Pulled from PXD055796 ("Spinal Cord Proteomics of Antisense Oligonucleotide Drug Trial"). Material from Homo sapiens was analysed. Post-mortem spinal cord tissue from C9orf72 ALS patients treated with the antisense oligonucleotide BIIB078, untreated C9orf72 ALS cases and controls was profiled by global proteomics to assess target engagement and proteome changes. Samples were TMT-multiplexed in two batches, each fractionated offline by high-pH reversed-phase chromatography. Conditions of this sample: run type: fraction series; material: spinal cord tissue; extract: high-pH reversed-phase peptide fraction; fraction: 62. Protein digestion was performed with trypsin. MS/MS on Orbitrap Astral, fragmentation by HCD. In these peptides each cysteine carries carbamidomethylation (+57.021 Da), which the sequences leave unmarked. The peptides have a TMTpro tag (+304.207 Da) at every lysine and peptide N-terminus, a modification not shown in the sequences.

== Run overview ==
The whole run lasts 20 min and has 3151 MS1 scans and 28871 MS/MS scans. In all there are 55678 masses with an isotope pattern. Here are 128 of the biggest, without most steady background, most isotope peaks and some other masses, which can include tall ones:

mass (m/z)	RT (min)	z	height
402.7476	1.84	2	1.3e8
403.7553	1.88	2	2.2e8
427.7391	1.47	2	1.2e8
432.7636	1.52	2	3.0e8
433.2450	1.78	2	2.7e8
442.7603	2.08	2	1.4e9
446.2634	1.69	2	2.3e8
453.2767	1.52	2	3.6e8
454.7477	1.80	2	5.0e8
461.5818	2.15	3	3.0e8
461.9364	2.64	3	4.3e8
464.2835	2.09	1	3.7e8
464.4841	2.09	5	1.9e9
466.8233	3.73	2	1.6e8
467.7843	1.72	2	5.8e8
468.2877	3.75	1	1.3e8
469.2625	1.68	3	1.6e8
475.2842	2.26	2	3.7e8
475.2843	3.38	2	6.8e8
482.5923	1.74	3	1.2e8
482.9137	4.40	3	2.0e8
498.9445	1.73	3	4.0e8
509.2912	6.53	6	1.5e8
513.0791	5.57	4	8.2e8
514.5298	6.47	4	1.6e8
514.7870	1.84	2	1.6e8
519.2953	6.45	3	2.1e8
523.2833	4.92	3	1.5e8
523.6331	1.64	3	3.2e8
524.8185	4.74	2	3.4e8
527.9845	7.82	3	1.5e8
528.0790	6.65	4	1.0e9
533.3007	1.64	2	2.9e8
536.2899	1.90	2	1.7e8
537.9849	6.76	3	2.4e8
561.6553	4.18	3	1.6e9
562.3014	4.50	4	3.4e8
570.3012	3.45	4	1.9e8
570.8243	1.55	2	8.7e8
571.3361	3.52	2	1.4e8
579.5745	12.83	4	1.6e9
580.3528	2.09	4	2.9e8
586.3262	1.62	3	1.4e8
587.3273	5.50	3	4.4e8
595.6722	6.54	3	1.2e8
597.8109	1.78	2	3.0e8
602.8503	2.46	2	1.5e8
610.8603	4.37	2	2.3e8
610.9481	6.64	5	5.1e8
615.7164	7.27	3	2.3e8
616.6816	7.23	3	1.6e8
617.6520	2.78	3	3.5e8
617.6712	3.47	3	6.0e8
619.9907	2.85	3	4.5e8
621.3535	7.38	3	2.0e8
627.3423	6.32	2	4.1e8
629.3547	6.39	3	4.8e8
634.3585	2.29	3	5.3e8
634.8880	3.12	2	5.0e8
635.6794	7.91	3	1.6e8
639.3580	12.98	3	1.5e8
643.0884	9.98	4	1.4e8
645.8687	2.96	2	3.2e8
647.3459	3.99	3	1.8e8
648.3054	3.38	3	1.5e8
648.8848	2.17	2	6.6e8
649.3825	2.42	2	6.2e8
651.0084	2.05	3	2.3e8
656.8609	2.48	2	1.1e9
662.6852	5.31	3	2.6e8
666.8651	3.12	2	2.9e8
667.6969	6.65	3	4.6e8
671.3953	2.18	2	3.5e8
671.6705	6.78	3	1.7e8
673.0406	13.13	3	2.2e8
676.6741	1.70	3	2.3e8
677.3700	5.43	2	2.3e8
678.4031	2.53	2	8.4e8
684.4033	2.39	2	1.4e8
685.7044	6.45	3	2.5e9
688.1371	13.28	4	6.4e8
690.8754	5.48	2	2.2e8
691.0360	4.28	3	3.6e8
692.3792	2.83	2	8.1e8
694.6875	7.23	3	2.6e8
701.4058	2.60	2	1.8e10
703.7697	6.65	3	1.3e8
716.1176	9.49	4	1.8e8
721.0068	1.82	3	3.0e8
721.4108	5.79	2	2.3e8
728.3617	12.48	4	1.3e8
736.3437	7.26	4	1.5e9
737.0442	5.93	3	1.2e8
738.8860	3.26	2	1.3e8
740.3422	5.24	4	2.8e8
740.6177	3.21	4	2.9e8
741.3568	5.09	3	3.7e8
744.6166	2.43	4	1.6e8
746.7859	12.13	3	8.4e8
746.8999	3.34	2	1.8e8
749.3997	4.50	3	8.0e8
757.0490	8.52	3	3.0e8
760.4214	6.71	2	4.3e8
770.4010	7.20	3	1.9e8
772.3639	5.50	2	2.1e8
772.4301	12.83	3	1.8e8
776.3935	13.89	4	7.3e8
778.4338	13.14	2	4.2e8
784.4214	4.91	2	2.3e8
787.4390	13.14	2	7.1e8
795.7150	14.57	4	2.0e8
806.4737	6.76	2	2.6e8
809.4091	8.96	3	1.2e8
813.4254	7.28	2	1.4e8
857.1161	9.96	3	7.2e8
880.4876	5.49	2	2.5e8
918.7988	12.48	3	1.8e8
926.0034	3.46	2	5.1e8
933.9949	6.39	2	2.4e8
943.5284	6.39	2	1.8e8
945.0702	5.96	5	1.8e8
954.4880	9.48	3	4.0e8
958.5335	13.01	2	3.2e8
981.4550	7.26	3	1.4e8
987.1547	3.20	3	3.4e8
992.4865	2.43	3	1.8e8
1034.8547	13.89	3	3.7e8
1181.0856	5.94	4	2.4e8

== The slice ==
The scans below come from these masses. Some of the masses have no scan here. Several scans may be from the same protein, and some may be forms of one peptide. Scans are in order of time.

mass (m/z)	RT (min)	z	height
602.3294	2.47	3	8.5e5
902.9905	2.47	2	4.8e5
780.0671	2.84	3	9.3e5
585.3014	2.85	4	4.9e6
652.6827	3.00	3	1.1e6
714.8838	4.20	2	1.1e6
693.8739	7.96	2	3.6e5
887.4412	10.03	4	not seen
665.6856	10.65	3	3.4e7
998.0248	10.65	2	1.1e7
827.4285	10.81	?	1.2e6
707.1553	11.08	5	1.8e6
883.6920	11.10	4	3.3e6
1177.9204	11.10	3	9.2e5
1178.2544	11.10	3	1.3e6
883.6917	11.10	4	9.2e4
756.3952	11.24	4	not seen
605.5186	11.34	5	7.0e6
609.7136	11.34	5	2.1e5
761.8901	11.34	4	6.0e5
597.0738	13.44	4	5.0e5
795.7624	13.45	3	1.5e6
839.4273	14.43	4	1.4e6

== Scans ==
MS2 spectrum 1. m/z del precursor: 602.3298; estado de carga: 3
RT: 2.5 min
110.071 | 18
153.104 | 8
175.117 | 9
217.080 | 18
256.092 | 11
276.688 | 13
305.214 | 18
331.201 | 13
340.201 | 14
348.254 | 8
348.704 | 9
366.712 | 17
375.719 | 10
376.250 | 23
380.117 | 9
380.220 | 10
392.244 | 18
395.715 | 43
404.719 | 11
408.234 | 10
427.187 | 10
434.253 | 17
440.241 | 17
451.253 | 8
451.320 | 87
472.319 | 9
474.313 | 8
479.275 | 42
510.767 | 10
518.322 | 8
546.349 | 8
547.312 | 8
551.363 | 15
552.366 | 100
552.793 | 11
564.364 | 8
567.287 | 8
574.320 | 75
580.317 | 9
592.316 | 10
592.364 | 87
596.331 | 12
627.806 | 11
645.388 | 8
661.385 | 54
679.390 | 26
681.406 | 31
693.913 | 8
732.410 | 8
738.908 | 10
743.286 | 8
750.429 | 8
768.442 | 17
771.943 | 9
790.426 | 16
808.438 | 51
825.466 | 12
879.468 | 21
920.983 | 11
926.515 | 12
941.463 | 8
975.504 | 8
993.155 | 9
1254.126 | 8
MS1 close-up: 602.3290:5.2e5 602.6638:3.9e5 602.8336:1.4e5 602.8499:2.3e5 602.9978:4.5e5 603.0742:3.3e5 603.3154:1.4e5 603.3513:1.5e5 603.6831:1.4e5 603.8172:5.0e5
Leading candidate: SSISEATGSETK
P(correct): 99%
Peak annotations: 217.080 -> internal-SE | 276.688 -> y2++ | 305.214 -> tag ion | 375.719 -> y4-H2O++ | 392.244 -> b1 | 404.719 -> y5-NH3++ | 451.320 -> y1 | 479.275 -> b2 | 552.366 -> y2 | 564.364 -> a3 | 592.364 -> b3 | 596.331 -> precursor-H2O+++ | 661.385 -> b4-H2O | 679.390 -> b4 | 681.406 -> y3 | 750.429 -> y4-H2O | 768.442 -> y4 | 790.426 -> b5-H2O | 808.438 -> b5 | 825.466 -> y5 | 879.468 -> b6 | 926.515 -> y6

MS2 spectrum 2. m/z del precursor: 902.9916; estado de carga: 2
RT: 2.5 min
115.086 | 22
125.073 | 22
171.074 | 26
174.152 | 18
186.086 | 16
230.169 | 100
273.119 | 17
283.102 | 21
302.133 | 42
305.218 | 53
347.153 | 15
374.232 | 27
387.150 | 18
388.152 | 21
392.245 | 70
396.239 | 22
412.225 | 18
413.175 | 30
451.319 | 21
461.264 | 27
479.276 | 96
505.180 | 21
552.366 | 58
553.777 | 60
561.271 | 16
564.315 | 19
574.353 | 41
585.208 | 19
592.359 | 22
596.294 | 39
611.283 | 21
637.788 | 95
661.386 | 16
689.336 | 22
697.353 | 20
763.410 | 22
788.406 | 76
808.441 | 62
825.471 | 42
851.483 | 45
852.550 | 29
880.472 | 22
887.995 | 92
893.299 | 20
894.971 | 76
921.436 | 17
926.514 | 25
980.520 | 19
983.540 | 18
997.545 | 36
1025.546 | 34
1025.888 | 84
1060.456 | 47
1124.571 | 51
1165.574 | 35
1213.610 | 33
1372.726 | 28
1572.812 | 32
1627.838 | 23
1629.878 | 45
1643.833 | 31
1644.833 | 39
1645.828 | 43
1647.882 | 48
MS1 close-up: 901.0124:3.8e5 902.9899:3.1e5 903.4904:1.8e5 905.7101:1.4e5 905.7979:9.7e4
Same neutral mass as scan 1, in a different charge state and at about the same time. The peaks in common include scan 1's b1, b2, b3, b5, y1, y2, y5 and y6.
Leading candidate: SSISEATGSETK
P(correct): 99%
Peak annotations: 302.133 -> internal-EAT | 392.245 -> b1 | 451.319 -> y1 | 461.264 -> b2-H2O | 479.276 -> b2 | 552.366 -> y2 | 574.353 -> b3-H2O | 592.359 -> b3 | 661.386 -> b4-H2O | 808.441 -> b5 | 825.471 -> y5 | 926.514 -> y6 | 980.520 -> b7 | 997.545 -> y7 | 1124.571 -> b9 | 1213.610 -> y9

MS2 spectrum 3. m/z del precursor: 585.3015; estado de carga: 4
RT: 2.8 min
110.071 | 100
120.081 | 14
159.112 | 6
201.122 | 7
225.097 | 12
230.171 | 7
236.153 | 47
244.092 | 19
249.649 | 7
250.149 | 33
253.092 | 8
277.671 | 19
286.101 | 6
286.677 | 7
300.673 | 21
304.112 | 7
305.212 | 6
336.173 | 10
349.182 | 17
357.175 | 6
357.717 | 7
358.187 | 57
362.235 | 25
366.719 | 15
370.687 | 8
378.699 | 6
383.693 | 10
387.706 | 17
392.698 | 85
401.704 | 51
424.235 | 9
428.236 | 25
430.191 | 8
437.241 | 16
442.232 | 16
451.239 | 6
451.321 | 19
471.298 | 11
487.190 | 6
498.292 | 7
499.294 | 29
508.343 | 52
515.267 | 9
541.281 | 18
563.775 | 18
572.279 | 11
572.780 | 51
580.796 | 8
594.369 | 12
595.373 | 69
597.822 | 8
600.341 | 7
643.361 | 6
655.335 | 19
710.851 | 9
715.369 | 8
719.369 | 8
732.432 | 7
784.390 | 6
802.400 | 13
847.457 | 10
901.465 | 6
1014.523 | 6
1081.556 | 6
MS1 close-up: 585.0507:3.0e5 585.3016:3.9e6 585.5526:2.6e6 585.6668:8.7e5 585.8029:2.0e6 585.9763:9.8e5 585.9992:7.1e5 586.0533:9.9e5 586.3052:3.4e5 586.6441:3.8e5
Leading candidate: GHTDSVQDISFDHSGK
P(correct): 99%
Peak annotations: 110.071 -> Imm-H | 120.081 -> Imm-F | 201.122 -> internal-IS | 225.097 -> internal-HS | 244.092 -> internal-QD | 250.149 -> b2++ | 253.092 -> internal-DH | 286.101 -> internal-TDS-H2O | 300.673 -> b3++ | 304.112 -> internal-TDS | 305.212 -> tag ion | 349.182 -> b4-H2O++ | 357.175 -> internal-QDI | 357.717 -> y4-H2O++ | 358.187 -> b4++ | 362.235 -> b1 | 366.719 -> y4++ | 392.698 -> b5-H2O++ | 401.704 -> b5++ | 424.235 -> y5++ | 430.191 -> internal-DSVQ | 442.232 -> b6-H2O++ | 451.239 -> b6++ | 451.321 -> y1 | 471.298 -> a2 | 487.190 -> internal-SFDH | 499.294 -> b2 | 508.343 -> y2 | 515.267 -> b7++ | 541.281 -> y7++ | 563.775 -> b8-H2O++ | 572.780 -> b8++ | 580.796 -> precursor-H2O++++ | 595.373 -> y3 | 597.822 -> y8++ | 600.341 -> b3 | 655.335 -> y9++ | 710.851 -> y10-NH3++ | 715.369 -> b4 | 719.369 -> y10++ | 732.432 -> y4 | 784.390 -> b5-H2O | 802.400 -> b5 | 847.457 -> y5 | 901.465 -> b6 | 1081.556 -> y7

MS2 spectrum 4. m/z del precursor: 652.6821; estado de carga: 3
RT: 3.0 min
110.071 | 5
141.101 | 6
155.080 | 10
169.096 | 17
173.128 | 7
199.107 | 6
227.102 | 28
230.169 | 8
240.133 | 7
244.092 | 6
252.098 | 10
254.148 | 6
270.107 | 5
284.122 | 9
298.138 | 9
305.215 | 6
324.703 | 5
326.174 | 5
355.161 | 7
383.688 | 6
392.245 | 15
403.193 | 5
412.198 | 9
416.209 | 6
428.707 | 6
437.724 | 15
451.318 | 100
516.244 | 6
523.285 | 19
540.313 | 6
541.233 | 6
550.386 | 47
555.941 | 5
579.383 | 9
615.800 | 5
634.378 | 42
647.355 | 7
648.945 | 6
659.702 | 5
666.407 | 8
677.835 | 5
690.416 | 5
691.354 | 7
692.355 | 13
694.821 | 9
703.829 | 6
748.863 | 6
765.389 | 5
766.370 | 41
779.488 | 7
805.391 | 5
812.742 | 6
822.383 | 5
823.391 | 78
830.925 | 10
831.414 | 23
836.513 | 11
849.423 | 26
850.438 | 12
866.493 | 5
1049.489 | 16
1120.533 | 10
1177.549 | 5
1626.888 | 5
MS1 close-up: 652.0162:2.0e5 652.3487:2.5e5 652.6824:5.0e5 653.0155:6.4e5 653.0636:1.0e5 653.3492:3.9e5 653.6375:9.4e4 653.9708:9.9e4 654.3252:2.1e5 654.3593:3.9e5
Leading candidate: SMQDGPEAGQTVK
P(correct): 99%
Peak annotations: 155.080 -> internal-GP | 199.107 -> internal-PE-CO | 227.102 -> internal-PE | 244.092 -> internal-QD | 270.107 -> internal-DGP | 284.122 -> internal-GPE | 298.138 -> internal-PEA | 305.215 -> tag ion | 355.161 -> internal-GPEA | 392.245 -> b1 | 451.318 -> y1 | 523.285 -> b2 | 550.386 -> y2 | 766.370 -> b4 | 779.488 -> y4 | 823.391 -> b5 | 836.513 -> y5 | 1049.489 -> b7 | 1120.533 -> b8 | 1177.549 -> b9

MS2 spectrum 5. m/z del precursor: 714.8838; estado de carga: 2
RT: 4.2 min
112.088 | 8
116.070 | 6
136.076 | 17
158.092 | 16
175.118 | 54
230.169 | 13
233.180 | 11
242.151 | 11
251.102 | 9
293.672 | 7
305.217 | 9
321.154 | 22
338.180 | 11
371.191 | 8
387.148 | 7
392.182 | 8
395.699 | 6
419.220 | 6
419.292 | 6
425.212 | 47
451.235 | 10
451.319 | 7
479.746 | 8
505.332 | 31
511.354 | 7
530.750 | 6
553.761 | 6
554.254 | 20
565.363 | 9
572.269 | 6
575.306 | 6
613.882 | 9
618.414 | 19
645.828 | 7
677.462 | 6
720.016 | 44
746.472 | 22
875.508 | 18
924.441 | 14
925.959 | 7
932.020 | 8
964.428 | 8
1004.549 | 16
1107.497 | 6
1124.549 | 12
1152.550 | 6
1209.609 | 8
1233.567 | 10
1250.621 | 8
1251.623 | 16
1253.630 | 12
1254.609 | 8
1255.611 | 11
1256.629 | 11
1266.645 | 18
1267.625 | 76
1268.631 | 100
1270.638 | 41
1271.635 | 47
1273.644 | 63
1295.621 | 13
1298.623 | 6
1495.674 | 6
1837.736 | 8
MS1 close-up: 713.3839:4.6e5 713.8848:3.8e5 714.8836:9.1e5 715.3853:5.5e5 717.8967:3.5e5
Leading candidate: SLLQEESYR
P(correct): 99%
Peak annotations: 112.088 -> Imm-R-NH3 | 136.076 -> Imm-Y | 158.092 -> y1-NH3 | 175.118 -> y1 | 321.154 -> y2-NH3 | 338.180 -> y2 | 371.191 -> internal-LQE | 387.148 -> internal-QEE | 425.212 -> y3 | 505.332 -> b2 | 554.254 -> y4 | 618.414 -> b3 | 746.472 -> b4 | 875.508 -> b5 | 924.441 -> y7 | 1004.549 -> b6

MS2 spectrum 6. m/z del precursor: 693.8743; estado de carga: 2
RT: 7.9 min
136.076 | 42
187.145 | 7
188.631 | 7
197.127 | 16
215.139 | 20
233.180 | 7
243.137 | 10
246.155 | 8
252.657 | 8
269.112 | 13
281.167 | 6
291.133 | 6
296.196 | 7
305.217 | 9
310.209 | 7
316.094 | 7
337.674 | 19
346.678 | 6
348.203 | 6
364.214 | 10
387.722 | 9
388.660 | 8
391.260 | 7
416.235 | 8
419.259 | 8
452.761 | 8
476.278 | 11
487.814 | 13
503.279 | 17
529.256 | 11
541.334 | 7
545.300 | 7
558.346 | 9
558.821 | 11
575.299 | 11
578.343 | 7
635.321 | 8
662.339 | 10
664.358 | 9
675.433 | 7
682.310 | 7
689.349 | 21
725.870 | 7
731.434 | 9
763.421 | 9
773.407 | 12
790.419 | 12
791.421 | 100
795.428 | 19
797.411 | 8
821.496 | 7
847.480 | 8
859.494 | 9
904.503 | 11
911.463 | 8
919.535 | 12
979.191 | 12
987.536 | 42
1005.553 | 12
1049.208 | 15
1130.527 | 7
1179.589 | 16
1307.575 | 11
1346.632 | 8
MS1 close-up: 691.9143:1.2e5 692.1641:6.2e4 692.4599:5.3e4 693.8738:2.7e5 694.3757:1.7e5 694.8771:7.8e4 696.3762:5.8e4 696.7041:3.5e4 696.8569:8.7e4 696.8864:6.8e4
Leading candidate: GGGSEVITIYS
P(correct): 99%
Peak annotations: 136.076 -> Imm-Y | 269.112 -> y2 | 391.260 -> a2 | 419.259 -> b2 | 476.278 -> b3 | 545.300 -> b4-H2O | 763.421 -> a6 | 773.407 -> b6-H2O | 791.421 -> b6 | 904.503 -> b7 | 911.463 -> y8 | 987.536 -> b8-H2O | 1005.553 -> b8

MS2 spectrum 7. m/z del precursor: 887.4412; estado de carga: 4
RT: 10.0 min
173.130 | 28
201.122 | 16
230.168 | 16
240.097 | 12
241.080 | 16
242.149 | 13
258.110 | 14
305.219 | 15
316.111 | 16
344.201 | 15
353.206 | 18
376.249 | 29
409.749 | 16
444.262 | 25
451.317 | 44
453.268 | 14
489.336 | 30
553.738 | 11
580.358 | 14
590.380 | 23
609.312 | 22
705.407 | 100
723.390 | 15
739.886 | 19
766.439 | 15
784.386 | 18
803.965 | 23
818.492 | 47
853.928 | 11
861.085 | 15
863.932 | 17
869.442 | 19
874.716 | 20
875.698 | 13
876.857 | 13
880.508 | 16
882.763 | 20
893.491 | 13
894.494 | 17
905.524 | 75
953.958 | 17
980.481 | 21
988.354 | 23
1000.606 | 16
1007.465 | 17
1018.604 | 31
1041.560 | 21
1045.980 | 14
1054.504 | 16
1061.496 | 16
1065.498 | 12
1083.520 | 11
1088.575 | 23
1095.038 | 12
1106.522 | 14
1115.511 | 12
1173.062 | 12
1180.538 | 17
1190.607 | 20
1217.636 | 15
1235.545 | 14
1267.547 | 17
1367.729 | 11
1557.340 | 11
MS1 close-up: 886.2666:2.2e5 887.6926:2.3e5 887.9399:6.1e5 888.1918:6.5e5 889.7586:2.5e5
Leading candidate: AITDLSLQETSADEM(ox)TFREGHQWEK
P(correct): 99%
Peak annotations: 316.111 -> internal-ADE | 376.249 -> b1 | 451.317 -> y1 | 489.336 -> b2 | 580.358 -> y2 | 590.380 -> b3 | 609.312 -> y7++ | 705.407 -> b4 | 766.439 -> y3 | 818.492 -> b5 | 894.494 -> y4 | 905.524 -> b6 | 1018.604 -> b7 | 1088.575 -> y6

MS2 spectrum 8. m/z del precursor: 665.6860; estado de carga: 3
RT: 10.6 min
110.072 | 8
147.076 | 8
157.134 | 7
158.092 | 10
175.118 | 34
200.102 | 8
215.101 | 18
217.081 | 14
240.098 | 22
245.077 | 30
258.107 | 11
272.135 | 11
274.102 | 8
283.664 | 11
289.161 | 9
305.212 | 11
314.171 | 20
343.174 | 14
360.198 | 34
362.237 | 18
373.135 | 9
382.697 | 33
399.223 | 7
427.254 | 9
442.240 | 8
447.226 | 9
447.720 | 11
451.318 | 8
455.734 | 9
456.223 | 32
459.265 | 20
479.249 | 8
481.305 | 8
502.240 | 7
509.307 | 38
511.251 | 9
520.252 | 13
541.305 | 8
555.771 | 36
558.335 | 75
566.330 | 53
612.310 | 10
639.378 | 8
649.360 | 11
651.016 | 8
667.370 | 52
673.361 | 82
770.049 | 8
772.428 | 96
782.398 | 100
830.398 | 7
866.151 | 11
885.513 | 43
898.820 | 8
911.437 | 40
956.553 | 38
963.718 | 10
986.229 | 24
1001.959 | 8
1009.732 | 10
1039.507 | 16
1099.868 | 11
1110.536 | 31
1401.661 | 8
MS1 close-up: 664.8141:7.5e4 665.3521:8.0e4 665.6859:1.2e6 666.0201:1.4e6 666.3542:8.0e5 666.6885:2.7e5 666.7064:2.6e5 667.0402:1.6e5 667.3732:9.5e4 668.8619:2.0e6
Leading candidate: GFGTDEQAIVDVVANR
P(correct): 99%
Peak annotations: 158.092 -> y1-NH3 | 175.118 -> y1 | 200.102 -> internal-QA | 215.101 -> internal-VD | 217.081 -> internal-TD | 240.098 -> internal-EQ-H2O | 245.077 -> internal-DE | 258.107 -> internal-EQ | 272.135 -> y2-NH3 | 274.102 -> internal-GTD | 289.161 -> y2 | 305.212 -> tag ion | 314.171 -> internal-VDV | 343.174 -> y3-NH3 | 360.198 -> y3 | 362.237 -> b1 | 373.135 -> internal-DEQ | 399.223 -> internal-AIVD | 427.254 -> internal-IVDV | 442.240 -> y4-NH3 | 459.265 -> y4 | 481.305 -> a2 | 509.307 -> b2 | 541.305 -> y5-NH3 | 558.335 -> y5 | 566.330 -> b3 | 639.378 -> a4 | 649.360 -> b4-H2O | 667.370 -> b4 | 673.361 -> y6 | 772.428 -> y7 | 782.398 -> b5 | 885.513 -> y8 | 911.437 -> b6 | 956.553 -> y9 | 1039.507 -> b7 | 1110.536 -> b8

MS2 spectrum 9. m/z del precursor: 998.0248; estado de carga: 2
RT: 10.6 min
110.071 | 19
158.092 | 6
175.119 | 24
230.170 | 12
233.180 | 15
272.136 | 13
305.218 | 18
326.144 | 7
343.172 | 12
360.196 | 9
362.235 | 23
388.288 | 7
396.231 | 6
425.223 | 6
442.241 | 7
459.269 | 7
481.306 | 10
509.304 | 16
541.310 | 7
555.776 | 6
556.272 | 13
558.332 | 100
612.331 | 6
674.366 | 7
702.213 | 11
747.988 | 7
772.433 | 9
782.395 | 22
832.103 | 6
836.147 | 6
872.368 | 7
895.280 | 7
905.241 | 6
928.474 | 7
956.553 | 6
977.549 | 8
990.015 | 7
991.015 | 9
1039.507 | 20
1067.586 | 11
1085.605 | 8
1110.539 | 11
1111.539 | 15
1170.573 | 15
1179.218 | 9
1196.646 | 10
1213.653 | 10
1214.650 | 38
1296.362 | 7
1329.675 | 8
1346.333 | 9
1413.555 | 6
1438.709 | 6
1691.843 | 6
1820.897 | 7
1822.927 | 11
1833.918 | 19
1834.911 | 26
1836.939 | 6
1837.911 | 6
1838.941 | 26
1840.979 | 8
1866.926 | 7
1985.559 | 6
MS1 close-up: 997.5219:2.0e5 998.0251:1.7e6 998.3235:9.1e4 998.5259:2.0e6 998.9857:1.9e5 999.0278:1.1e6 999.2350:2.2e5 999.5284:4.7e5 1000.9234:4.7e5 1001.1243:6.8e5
The same neutral mass as scan 8, at another charge and at about the same time. Recurring here: scan 8's b7, b8, y1, y3, y4, y5, y7 and y9.
Leading candidate: GFGTDEQAIVDVVANR
P(correct): 99%
Peak annotations: 158.092 -> y1-NH3 | 175.119 -> y1 | 272.136 -> y2-NH3 | 343.172 -> y3-NH3 | 360.196 -> y3 | 362.235 -> b1 | 442.241 -> y4-NH3 | 459.269 -> y4 | 481.306 -> a2 | 509.304 -> b2 | 541.310 -> y5-NH3 | 558.332 -> y5 | 772.433 -> y7 | 782.395 -> b5 | 956.553 -> y9 | 1039.507 -> b7 | 1067.586 -> y10-NH3 | 1110.539 -> b8 | 1111.539 -> b8 13C | 1196.646 -> y11-NH3 | 1213.653 -> y11

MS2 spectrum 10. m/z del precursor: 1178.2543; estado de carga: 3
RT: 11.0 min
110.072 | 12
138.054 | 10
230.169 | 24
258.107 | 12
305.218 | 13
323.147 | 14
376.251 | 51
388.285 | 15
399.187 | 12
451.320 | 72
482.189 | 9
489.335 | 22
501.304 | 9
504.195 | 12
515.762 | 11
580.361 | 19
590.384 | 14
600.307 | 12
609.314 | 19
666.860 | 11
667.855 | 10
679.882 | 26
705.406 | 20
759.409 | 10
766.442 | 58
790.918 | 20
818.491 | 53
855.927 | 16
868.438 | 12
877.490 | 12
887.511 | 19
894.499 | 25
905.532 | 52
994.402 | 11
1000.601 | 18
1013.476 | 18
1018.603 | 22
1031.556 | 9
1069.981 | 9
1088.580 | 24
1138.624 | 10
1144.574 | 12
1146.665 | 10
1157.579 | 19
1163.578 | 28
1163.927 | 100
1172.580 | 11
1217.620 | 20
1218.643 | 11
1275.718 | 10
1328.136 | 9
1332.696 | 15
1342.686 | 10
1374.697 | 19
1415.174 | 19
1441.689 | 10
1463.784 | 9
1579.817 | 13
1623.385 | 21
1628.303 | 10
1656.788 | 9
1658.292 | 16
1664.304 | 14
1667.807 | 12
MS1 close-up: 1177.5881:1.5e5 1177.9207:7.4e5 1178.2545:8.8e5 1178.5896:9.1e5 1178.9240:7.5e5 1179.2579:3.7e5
Leading candidate: AITDLSLQETSADEMTFREGHQWEK picked at isotope +2
P(correct): 90%
Peak annotations: 110.072 -> Imm-H | 258.107 -> internal-QE | 323.147 -> internal-GHQ | 376.251 -> b1 | 451.320 -> y1 | 489.335 -> b2 | 580.361 -> y2 | 590.384 -> b3 | 600.307 -> y7-H2O++ | 609.314 -> y7++ | 705.406 -> b4 | 766.442 -> y3 | 818.491 -> b5 | 868.438 -> y11-NH3++ | 887.511 -> b6-H2O | 894.499 -> y4 | 905.532 -> b6 | 1000.601 -> b7-H2O | 1018.603 -> b7 | 1031.556 -> y5 | 1088.580 -> y6 | 1146.665 -> b8 | 1157.579 -> b18++ | 1217.620 -> y7 | 1275.718 -> b9 | 1463.784 -> b11

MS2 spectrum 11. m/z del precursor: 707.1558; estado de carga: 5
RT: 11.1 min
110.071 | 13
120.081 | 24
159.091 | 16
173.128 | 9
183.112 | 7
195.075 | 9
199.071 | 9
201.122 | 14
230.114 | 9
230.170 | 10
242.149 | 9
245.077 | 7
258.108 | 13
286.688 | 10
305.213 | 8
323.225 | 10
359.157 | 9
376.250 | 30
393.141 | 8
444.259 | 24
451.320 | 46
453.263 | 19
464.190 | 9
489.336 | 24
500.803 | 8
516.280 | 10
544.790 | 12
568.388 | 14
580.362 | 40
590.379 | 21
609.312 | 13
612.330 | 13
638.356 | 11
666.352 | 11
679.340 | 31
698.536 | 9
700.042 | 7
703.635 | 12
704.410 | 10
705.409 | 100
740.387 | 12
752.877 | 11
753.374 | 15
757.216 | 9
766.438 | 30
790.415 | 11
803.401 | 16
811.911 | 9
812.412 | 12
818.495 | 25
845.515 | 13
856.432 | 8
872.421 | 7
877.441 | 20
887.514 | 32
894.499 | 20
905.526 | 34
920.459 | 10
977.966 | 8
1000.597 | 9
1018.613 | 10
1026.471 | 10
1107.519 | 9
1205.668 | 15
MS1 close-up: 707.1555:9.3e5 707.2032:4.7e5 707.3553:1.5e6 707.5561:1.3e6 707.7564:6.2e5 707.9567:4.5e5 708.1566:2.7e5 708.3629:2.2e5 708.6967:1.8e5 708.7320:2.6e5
Compared with scan 7, the neutral mass is about 14.99 Da lighter. Recurring here: scan 7's b5, b6, b7, y1, y2, y3, y4 and y7++.
Leading candidate: AITDLSLQETSADEMTFR(cit)EGHQWEK
P(correct): 85%
Peak annotations: 110.071 -> Imm-H | 120.081 -> Imm-F | 159.091 -> Imm-W | 173.128 -> internal-LS-CO | 183.112 -> internal-LS-H2O | 201.122 -> internal-LS | 230.114 -> internal-QE-CO | 242.149 -> internal-LQ | 245.077 -> internal-DE | 258.108 -> internal-QE | 305.213 -> tag ion | 359.157 -> internal-QET | 376.250 -> b1 | 451.320 -> y1 | 489.336 -> b2 | 516.280 -> y5++ | 544.790 -> y6++ | 580.362 -> y2 | 590.379 -> b3 | 609.312 -> y7++ | 679.340 -> y8-NH3++ | 705.409 -> b4 | 752.877 -> y9-NH3++ | 753.374 -> y9-NH3++ 13C | 766.438 -> y3 | 803.401 -> y10-NH3++ | 811.911 -> y10++ | 812.412 -> y10++ 13C | 818.495 -> b5 | 877.441 -> y11++ | 887.514 -> b6-H2O | 894.499 -> y4 | 905.526 -> b6 | 1000.597 -> b7-H2O | 1018.613 -> b7 | 1026.471 -> y14-NH3++

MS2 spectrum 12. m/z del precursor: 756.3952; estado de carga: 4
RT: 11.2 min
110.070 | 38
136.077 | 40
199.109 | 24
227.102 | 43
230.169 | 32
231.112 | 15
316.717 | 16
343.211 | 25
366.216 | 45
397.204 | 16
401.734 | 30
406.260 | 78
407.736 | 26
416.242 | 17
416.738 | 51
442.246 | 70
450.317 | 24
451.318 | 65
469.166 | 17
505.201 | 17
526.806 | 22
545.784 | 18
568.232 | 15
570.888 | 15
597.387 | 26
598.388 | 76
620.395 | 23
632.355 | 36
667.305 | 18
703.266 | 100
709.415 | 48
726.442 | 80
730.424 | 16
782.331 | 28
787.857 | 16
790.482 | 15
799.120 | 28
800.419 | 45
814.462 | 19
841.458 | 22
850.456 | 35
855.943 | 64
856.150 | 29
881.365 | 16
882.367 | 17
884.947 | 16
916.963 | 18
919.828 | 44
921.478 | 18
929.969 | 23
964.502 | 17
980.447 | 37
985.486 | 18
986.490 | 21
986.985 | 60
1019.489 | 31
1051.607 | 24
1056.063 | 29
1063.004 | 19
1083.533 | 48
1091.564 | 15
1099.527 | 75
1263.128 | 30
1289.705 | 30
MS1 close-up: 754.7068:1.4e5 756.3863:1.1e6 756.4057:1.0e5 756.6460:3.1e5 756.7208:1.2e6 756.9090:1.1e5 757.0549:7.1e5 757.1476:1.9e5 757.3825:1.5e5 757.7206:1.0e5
Leading candidate: TPEVTCVVVDVSHEDPEVQFK
P(correct): 99%
Peak annotations: 110.070 -> Imm-H | 406.260 -> b1 | 451.318 -> y1 | 469.166 -> internal-SHED | 598.388 -> y2 | 632.355 -> b3 | 709.415 -> y3-NH3 | 726.442 -> y3 | 814.462 -> b5-H2O | 916.963 -> y13++ | 986.490 -> b15++ | 1051.607 -> y6 | 1091.564 -> b7 | 1099.527 -> b17++ | 1289.705 -> b9

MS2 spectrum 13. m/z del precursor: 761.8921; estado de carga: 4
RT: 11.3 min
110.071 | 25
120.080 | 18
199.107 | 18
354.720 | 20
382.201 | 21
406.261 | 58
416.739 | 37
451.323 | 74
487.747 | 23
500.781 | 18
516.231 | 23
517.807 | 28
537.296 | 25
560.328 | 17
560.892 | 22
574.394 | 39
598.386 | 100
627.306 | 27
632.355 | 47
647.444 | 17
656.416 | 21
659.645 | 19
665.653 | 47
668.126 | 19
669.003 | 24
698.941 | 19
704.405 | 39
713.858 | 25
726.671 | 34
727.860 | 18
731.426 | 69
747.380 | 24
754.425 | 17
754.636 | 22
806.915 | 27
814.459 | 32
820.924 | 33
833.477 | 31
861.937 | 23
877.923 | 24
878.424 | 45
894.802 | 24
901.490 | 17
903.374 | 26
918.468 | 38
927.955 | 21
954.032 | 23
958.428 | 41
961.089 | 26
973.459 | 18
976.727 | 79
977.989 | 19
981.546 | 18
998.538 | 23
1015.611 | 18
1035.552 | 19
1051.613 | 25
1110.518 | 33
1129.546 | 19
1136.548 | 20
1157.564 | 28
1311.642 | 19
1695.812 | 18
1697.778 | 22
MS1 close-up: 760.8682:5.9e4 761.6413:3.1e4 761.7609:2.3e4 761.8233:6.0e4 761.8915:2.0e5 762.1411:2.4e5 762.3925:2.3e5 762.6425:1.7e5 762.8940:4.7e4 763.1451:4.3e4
Relative to scan 12, this peptide measures about 21.99 Da heavier. The peaks in common include scan 12's b1, b3, y1 and y2. Moved by the same mass, divided by the ion's charge: scan 12's b17++ to 1110.518, y13++ to 927.955.
Leading candidate: TPEVTCVVVDVSHEDPEVQFK with a sodium ion in place of a proton (+21.982 Da) (unlocalised)
P(correct): 90%
Peak annotations: 110.071 -> Imm-H | 120.080 -> Imm-F | 406.261 -> b1 | 451.323 -> y1 | 537.296 -> y6++ | 598.386 -> y2 | 632.355 -> b3 | 727.860 -> y9++ | 731.426 -> b4 | 814.459 -> b5-H2O | 878.424 -> y12++ | 927.955 -> y13++ | 1110.518 -> b17++ | 1157.564 -> y17++ | 1311.642 -> y20-NH3++

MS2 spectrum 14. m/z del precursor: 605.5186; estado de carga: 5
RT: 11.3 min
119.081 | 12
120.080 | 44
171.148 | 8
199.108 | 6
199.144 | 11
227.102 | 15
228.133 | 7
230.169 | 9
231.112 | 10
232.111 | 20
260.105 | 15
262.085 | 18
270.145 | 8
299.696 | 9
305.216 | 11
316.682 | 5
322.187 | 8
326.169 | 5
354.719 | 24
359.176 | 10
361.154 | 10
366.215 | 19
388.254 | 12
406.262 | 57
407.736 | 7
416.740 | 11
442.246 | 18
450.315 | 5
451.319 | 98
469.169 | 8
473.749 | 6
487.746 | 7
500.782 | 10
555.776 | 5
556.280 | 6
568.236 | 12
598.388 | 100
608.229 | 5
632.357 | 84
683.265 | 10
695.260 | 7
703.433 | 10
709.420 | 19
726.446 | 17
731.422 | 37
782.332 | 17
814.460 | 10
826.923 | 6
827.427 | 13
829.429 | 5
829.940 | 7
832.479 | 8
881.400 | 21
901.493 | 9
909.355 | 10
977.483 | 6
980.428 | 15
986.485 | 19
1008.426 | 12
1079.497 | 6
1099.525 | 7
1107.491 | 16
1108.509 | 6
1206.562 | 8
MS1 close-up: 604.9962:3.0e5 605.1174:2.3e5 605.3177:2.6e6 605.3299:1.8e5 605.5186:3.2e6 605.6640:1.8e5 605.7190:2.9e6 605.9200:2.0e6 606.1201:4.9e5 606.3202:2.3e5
Leading candidate: TPEVTCVVVDVSHEDPEVQFK picked at isotope +1
P(correct): 90%
Peak annotations: 120.080 -> Imm-F | 171.148 -> internal-VV-CO | 199.108 -> internal-PE-CO | 199.144 -> internal-VV | 227.102 -> internal-PE | 228.133 -> internal-VQ | 232.111 -> internal-CV-CO | 260.105 -> internal-CV | 262.085 -> internal-TC | 299.696 -> y2++ | 305.216 -> tag ion | 326.169 -> internal-PEV | 359.176 -> internal-CVV | 361.154 -> internal-VTC | 406.262 -> b1 | 451.319 -> y1 | 469.169 -> internal-SHED | 598.388 -> y2 | 632.357 -> b3 | 703.433 -> a4 | 709.420 -> y3-NH3 | 726.446 -> y3 | 731.422 -> b4 | 814.460 -> b5-H2O | 832.479 -> b5 | 977.483 -> b15-H2O++ | 986.485 -> b15++ | 1099.525 -> b17++

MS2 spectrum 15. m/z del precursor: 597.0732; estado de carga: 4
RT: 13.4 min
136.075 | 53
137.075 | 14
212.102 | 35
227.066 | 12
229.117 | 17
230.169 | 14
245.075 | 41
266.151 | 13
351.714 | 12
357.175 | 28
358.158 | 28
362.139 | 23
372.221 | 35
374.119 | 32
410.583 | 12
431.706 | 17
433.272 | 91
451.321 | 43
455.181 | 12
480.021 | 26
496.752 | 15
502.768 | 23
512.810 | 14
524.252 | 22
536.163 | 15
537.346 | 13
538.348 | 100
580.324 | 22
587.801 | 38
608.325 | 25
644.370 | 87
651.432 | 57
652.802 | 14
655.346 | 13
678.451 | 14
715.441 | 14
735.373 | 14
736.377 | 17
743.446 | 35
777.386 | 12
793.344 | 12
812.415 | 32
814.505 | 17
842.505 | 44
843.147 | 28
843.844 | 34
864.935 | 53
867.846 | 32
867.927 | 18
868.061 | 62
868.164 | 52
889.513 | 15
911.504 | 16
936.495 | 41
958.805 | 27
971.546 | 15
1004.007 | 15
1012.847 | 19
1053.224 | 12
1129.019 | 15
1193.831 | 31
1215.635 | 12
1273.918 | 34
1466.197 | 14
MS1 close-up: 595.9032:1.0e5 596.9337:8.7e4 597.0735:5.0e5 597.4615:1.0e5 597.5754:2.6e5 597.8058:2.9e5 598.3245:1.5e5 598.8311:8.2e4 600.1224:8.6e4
Leading candidate: GAPNVVEDEIDQYLSK
P(correct): 99%
Peak annotations: 136.075 -> Imm-Y | 357.175 -> internal-IDQ | 374.119 -> internal-EDE | 433.272 -> b2 | 451.321 -> y1 | 538.348 -> y2 | 644.370 -> b4 | 651.432 -> y3 | 715.441 -> a5 | 743.446 -> b5 | 814.505 -> y4 | 842.505 -> b6 | 971.546 -> b7 | 1004.007 -> y15-NH3++ | 1215.635 -> b9

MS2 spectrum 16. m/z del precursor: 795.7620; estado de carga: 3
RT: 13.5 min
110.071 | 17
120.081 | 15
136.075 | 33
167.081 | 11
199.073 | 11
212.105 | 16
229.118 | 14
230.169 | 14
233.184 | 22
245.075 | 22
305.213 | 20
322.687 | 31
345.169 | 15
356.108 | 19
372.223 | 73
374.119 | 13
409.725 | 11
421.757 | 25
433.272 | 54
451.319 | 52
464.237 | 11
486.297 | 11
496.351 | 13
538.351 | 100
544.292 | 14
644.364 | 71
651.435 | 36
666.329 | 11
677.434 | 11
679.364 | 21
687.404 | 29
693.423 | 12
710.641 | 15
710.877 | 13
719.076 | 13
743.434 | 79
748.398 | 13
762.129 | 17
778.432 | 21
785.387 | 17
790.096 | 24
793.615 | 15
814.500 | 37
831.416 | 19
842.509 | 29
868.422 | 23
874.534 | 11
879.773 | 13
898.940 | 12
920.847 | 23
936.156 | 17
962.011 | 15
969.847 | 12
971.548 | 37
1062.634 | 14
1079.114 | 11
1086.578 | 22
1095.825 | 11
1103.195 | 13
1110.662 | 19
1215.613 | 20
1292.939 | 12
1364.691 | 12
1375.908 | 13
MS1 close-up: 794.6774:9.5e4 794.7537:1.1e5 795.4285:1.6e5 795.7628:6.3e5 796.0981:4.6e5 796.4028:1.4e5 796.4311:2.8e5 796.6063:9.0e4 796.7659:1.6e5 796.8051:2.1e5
The same neutral mass as scan 15, in a different charge state and at about the same time. The peaks in common include scan 15's b5, b6, b7, b9, y1, y2, y3 and y4.
Leading candidate: GAPNVVEDEIDQYLSK
P(correct): 99%
Peak annotations: 136.075 -> Imm-Y | 212.105 -> internal-PN | 229.118 -> internal-VE | 245.075 -> internal-ED | 305.213 -> tag ion | 356.108 -> internal-EDE-H2O | 374.119 -> internal-EDE | 433.272 -> b2 | 451.319 -> y1 | 538.351 -> y2 | 644.364 -> b4 | 651.435 -> y3 | 743.434 -> b5 | 790.096 -> precursor-NH3+++ | 814.500 -> y4 | 842.509 -> b6 | 971.548 -> b7 | 1086.578 -> b8 | 1215.613 -> b9

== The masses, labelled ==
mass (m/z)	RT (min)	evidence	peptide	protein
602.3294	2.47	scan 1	SSISEATGSETK	PAFAH1B1
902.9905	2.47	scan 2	SSISEATGSETK	PAFAH1B1
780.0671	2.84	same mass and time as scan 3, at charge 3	GHTDSVQDISFDHSGK	PAFAH1B1
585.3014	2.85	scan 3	GHTDSVQDISFDHSGK	PAFAH1B1
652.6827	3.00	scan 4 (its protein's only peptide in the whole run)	SMQDGPEAGQTVK	FHIT (rests on one peptide)
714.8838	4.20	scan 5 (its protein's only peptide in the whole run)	SLLQEESYR	ASB1 (rests on one peptide)
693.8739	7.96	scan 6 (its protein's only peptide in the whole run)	GGGSEVITIYS	SLC12A6 (rests on one peptide)
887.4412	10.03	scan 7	AITDLSLQETSADEM(ox)TFREGHQWEK	ERMN
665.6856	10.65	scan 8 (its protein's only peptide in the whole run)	GFGTDEQAIVDVVANR	ANXA7 (rests on one peptide)
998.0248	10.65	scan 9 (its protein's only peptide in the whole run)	GFGTDEQAIVDVVANR	ANXA7 (rests on one peptide)
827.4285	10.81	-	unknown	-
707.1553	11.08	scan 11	AITDLSLQETSADEMTFR(cit)EGHQWEK	ERMN
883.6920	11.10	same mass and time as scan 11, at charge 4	AITDLSLQETSADEMTFR(cit)EGHQWEK	ERMN
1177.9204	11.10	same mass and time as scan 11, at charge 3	AITDLSLQETSADEMTFR(cit)EGHQWEK	ERMN
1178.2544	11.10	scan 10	AITDLSLQETSADEMTFREGHQWEK picked at isotope +2	ERMN
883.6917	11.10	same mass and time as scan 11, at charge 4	AITDLSLQETSADEMTFR(cit)EGHQWEK	ERMN
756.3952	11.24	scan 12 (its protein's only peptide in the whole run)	TPEVTCVVVDVSHEDPEVQFK	IGHG3 (rests on one peptide)
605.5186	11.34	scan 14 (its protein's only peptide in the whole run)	TPEVTCVVVDVSHEDPEVQFK picked at isotope +1	IGHG3 (rests on one peptide)
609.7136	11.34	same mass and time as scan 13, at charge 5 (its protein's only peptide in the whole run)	TPEVTCVVVDVSHEDPEVQFK plus a sodium ion in place of a proton (+21.982 Da), site not determined	IGHG3 (rests on one peptide)
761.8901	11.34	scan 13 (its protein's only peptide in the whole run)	TPEVTCVVVDVSHEDPEVQFK with a sodium ion in place of a proton (+21.982 Da); the site is not settled	IGHG3 (rests on one peptide)
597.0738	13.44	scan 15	GAPNVVEDEIDQYLSK	NPLOC4
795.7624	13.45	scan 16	GAPNVVEDEIDQYLSK	NPLOC4
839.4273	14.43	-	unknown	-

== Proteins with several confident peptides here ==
- Scans 1, 2 and 3: 2 peptides of Platelet-activating factor acetylhydrolase IB subunit beta (PAFAH1B1, P43034). These scans cover residues 148-163 and 291-302 of its 410 residues.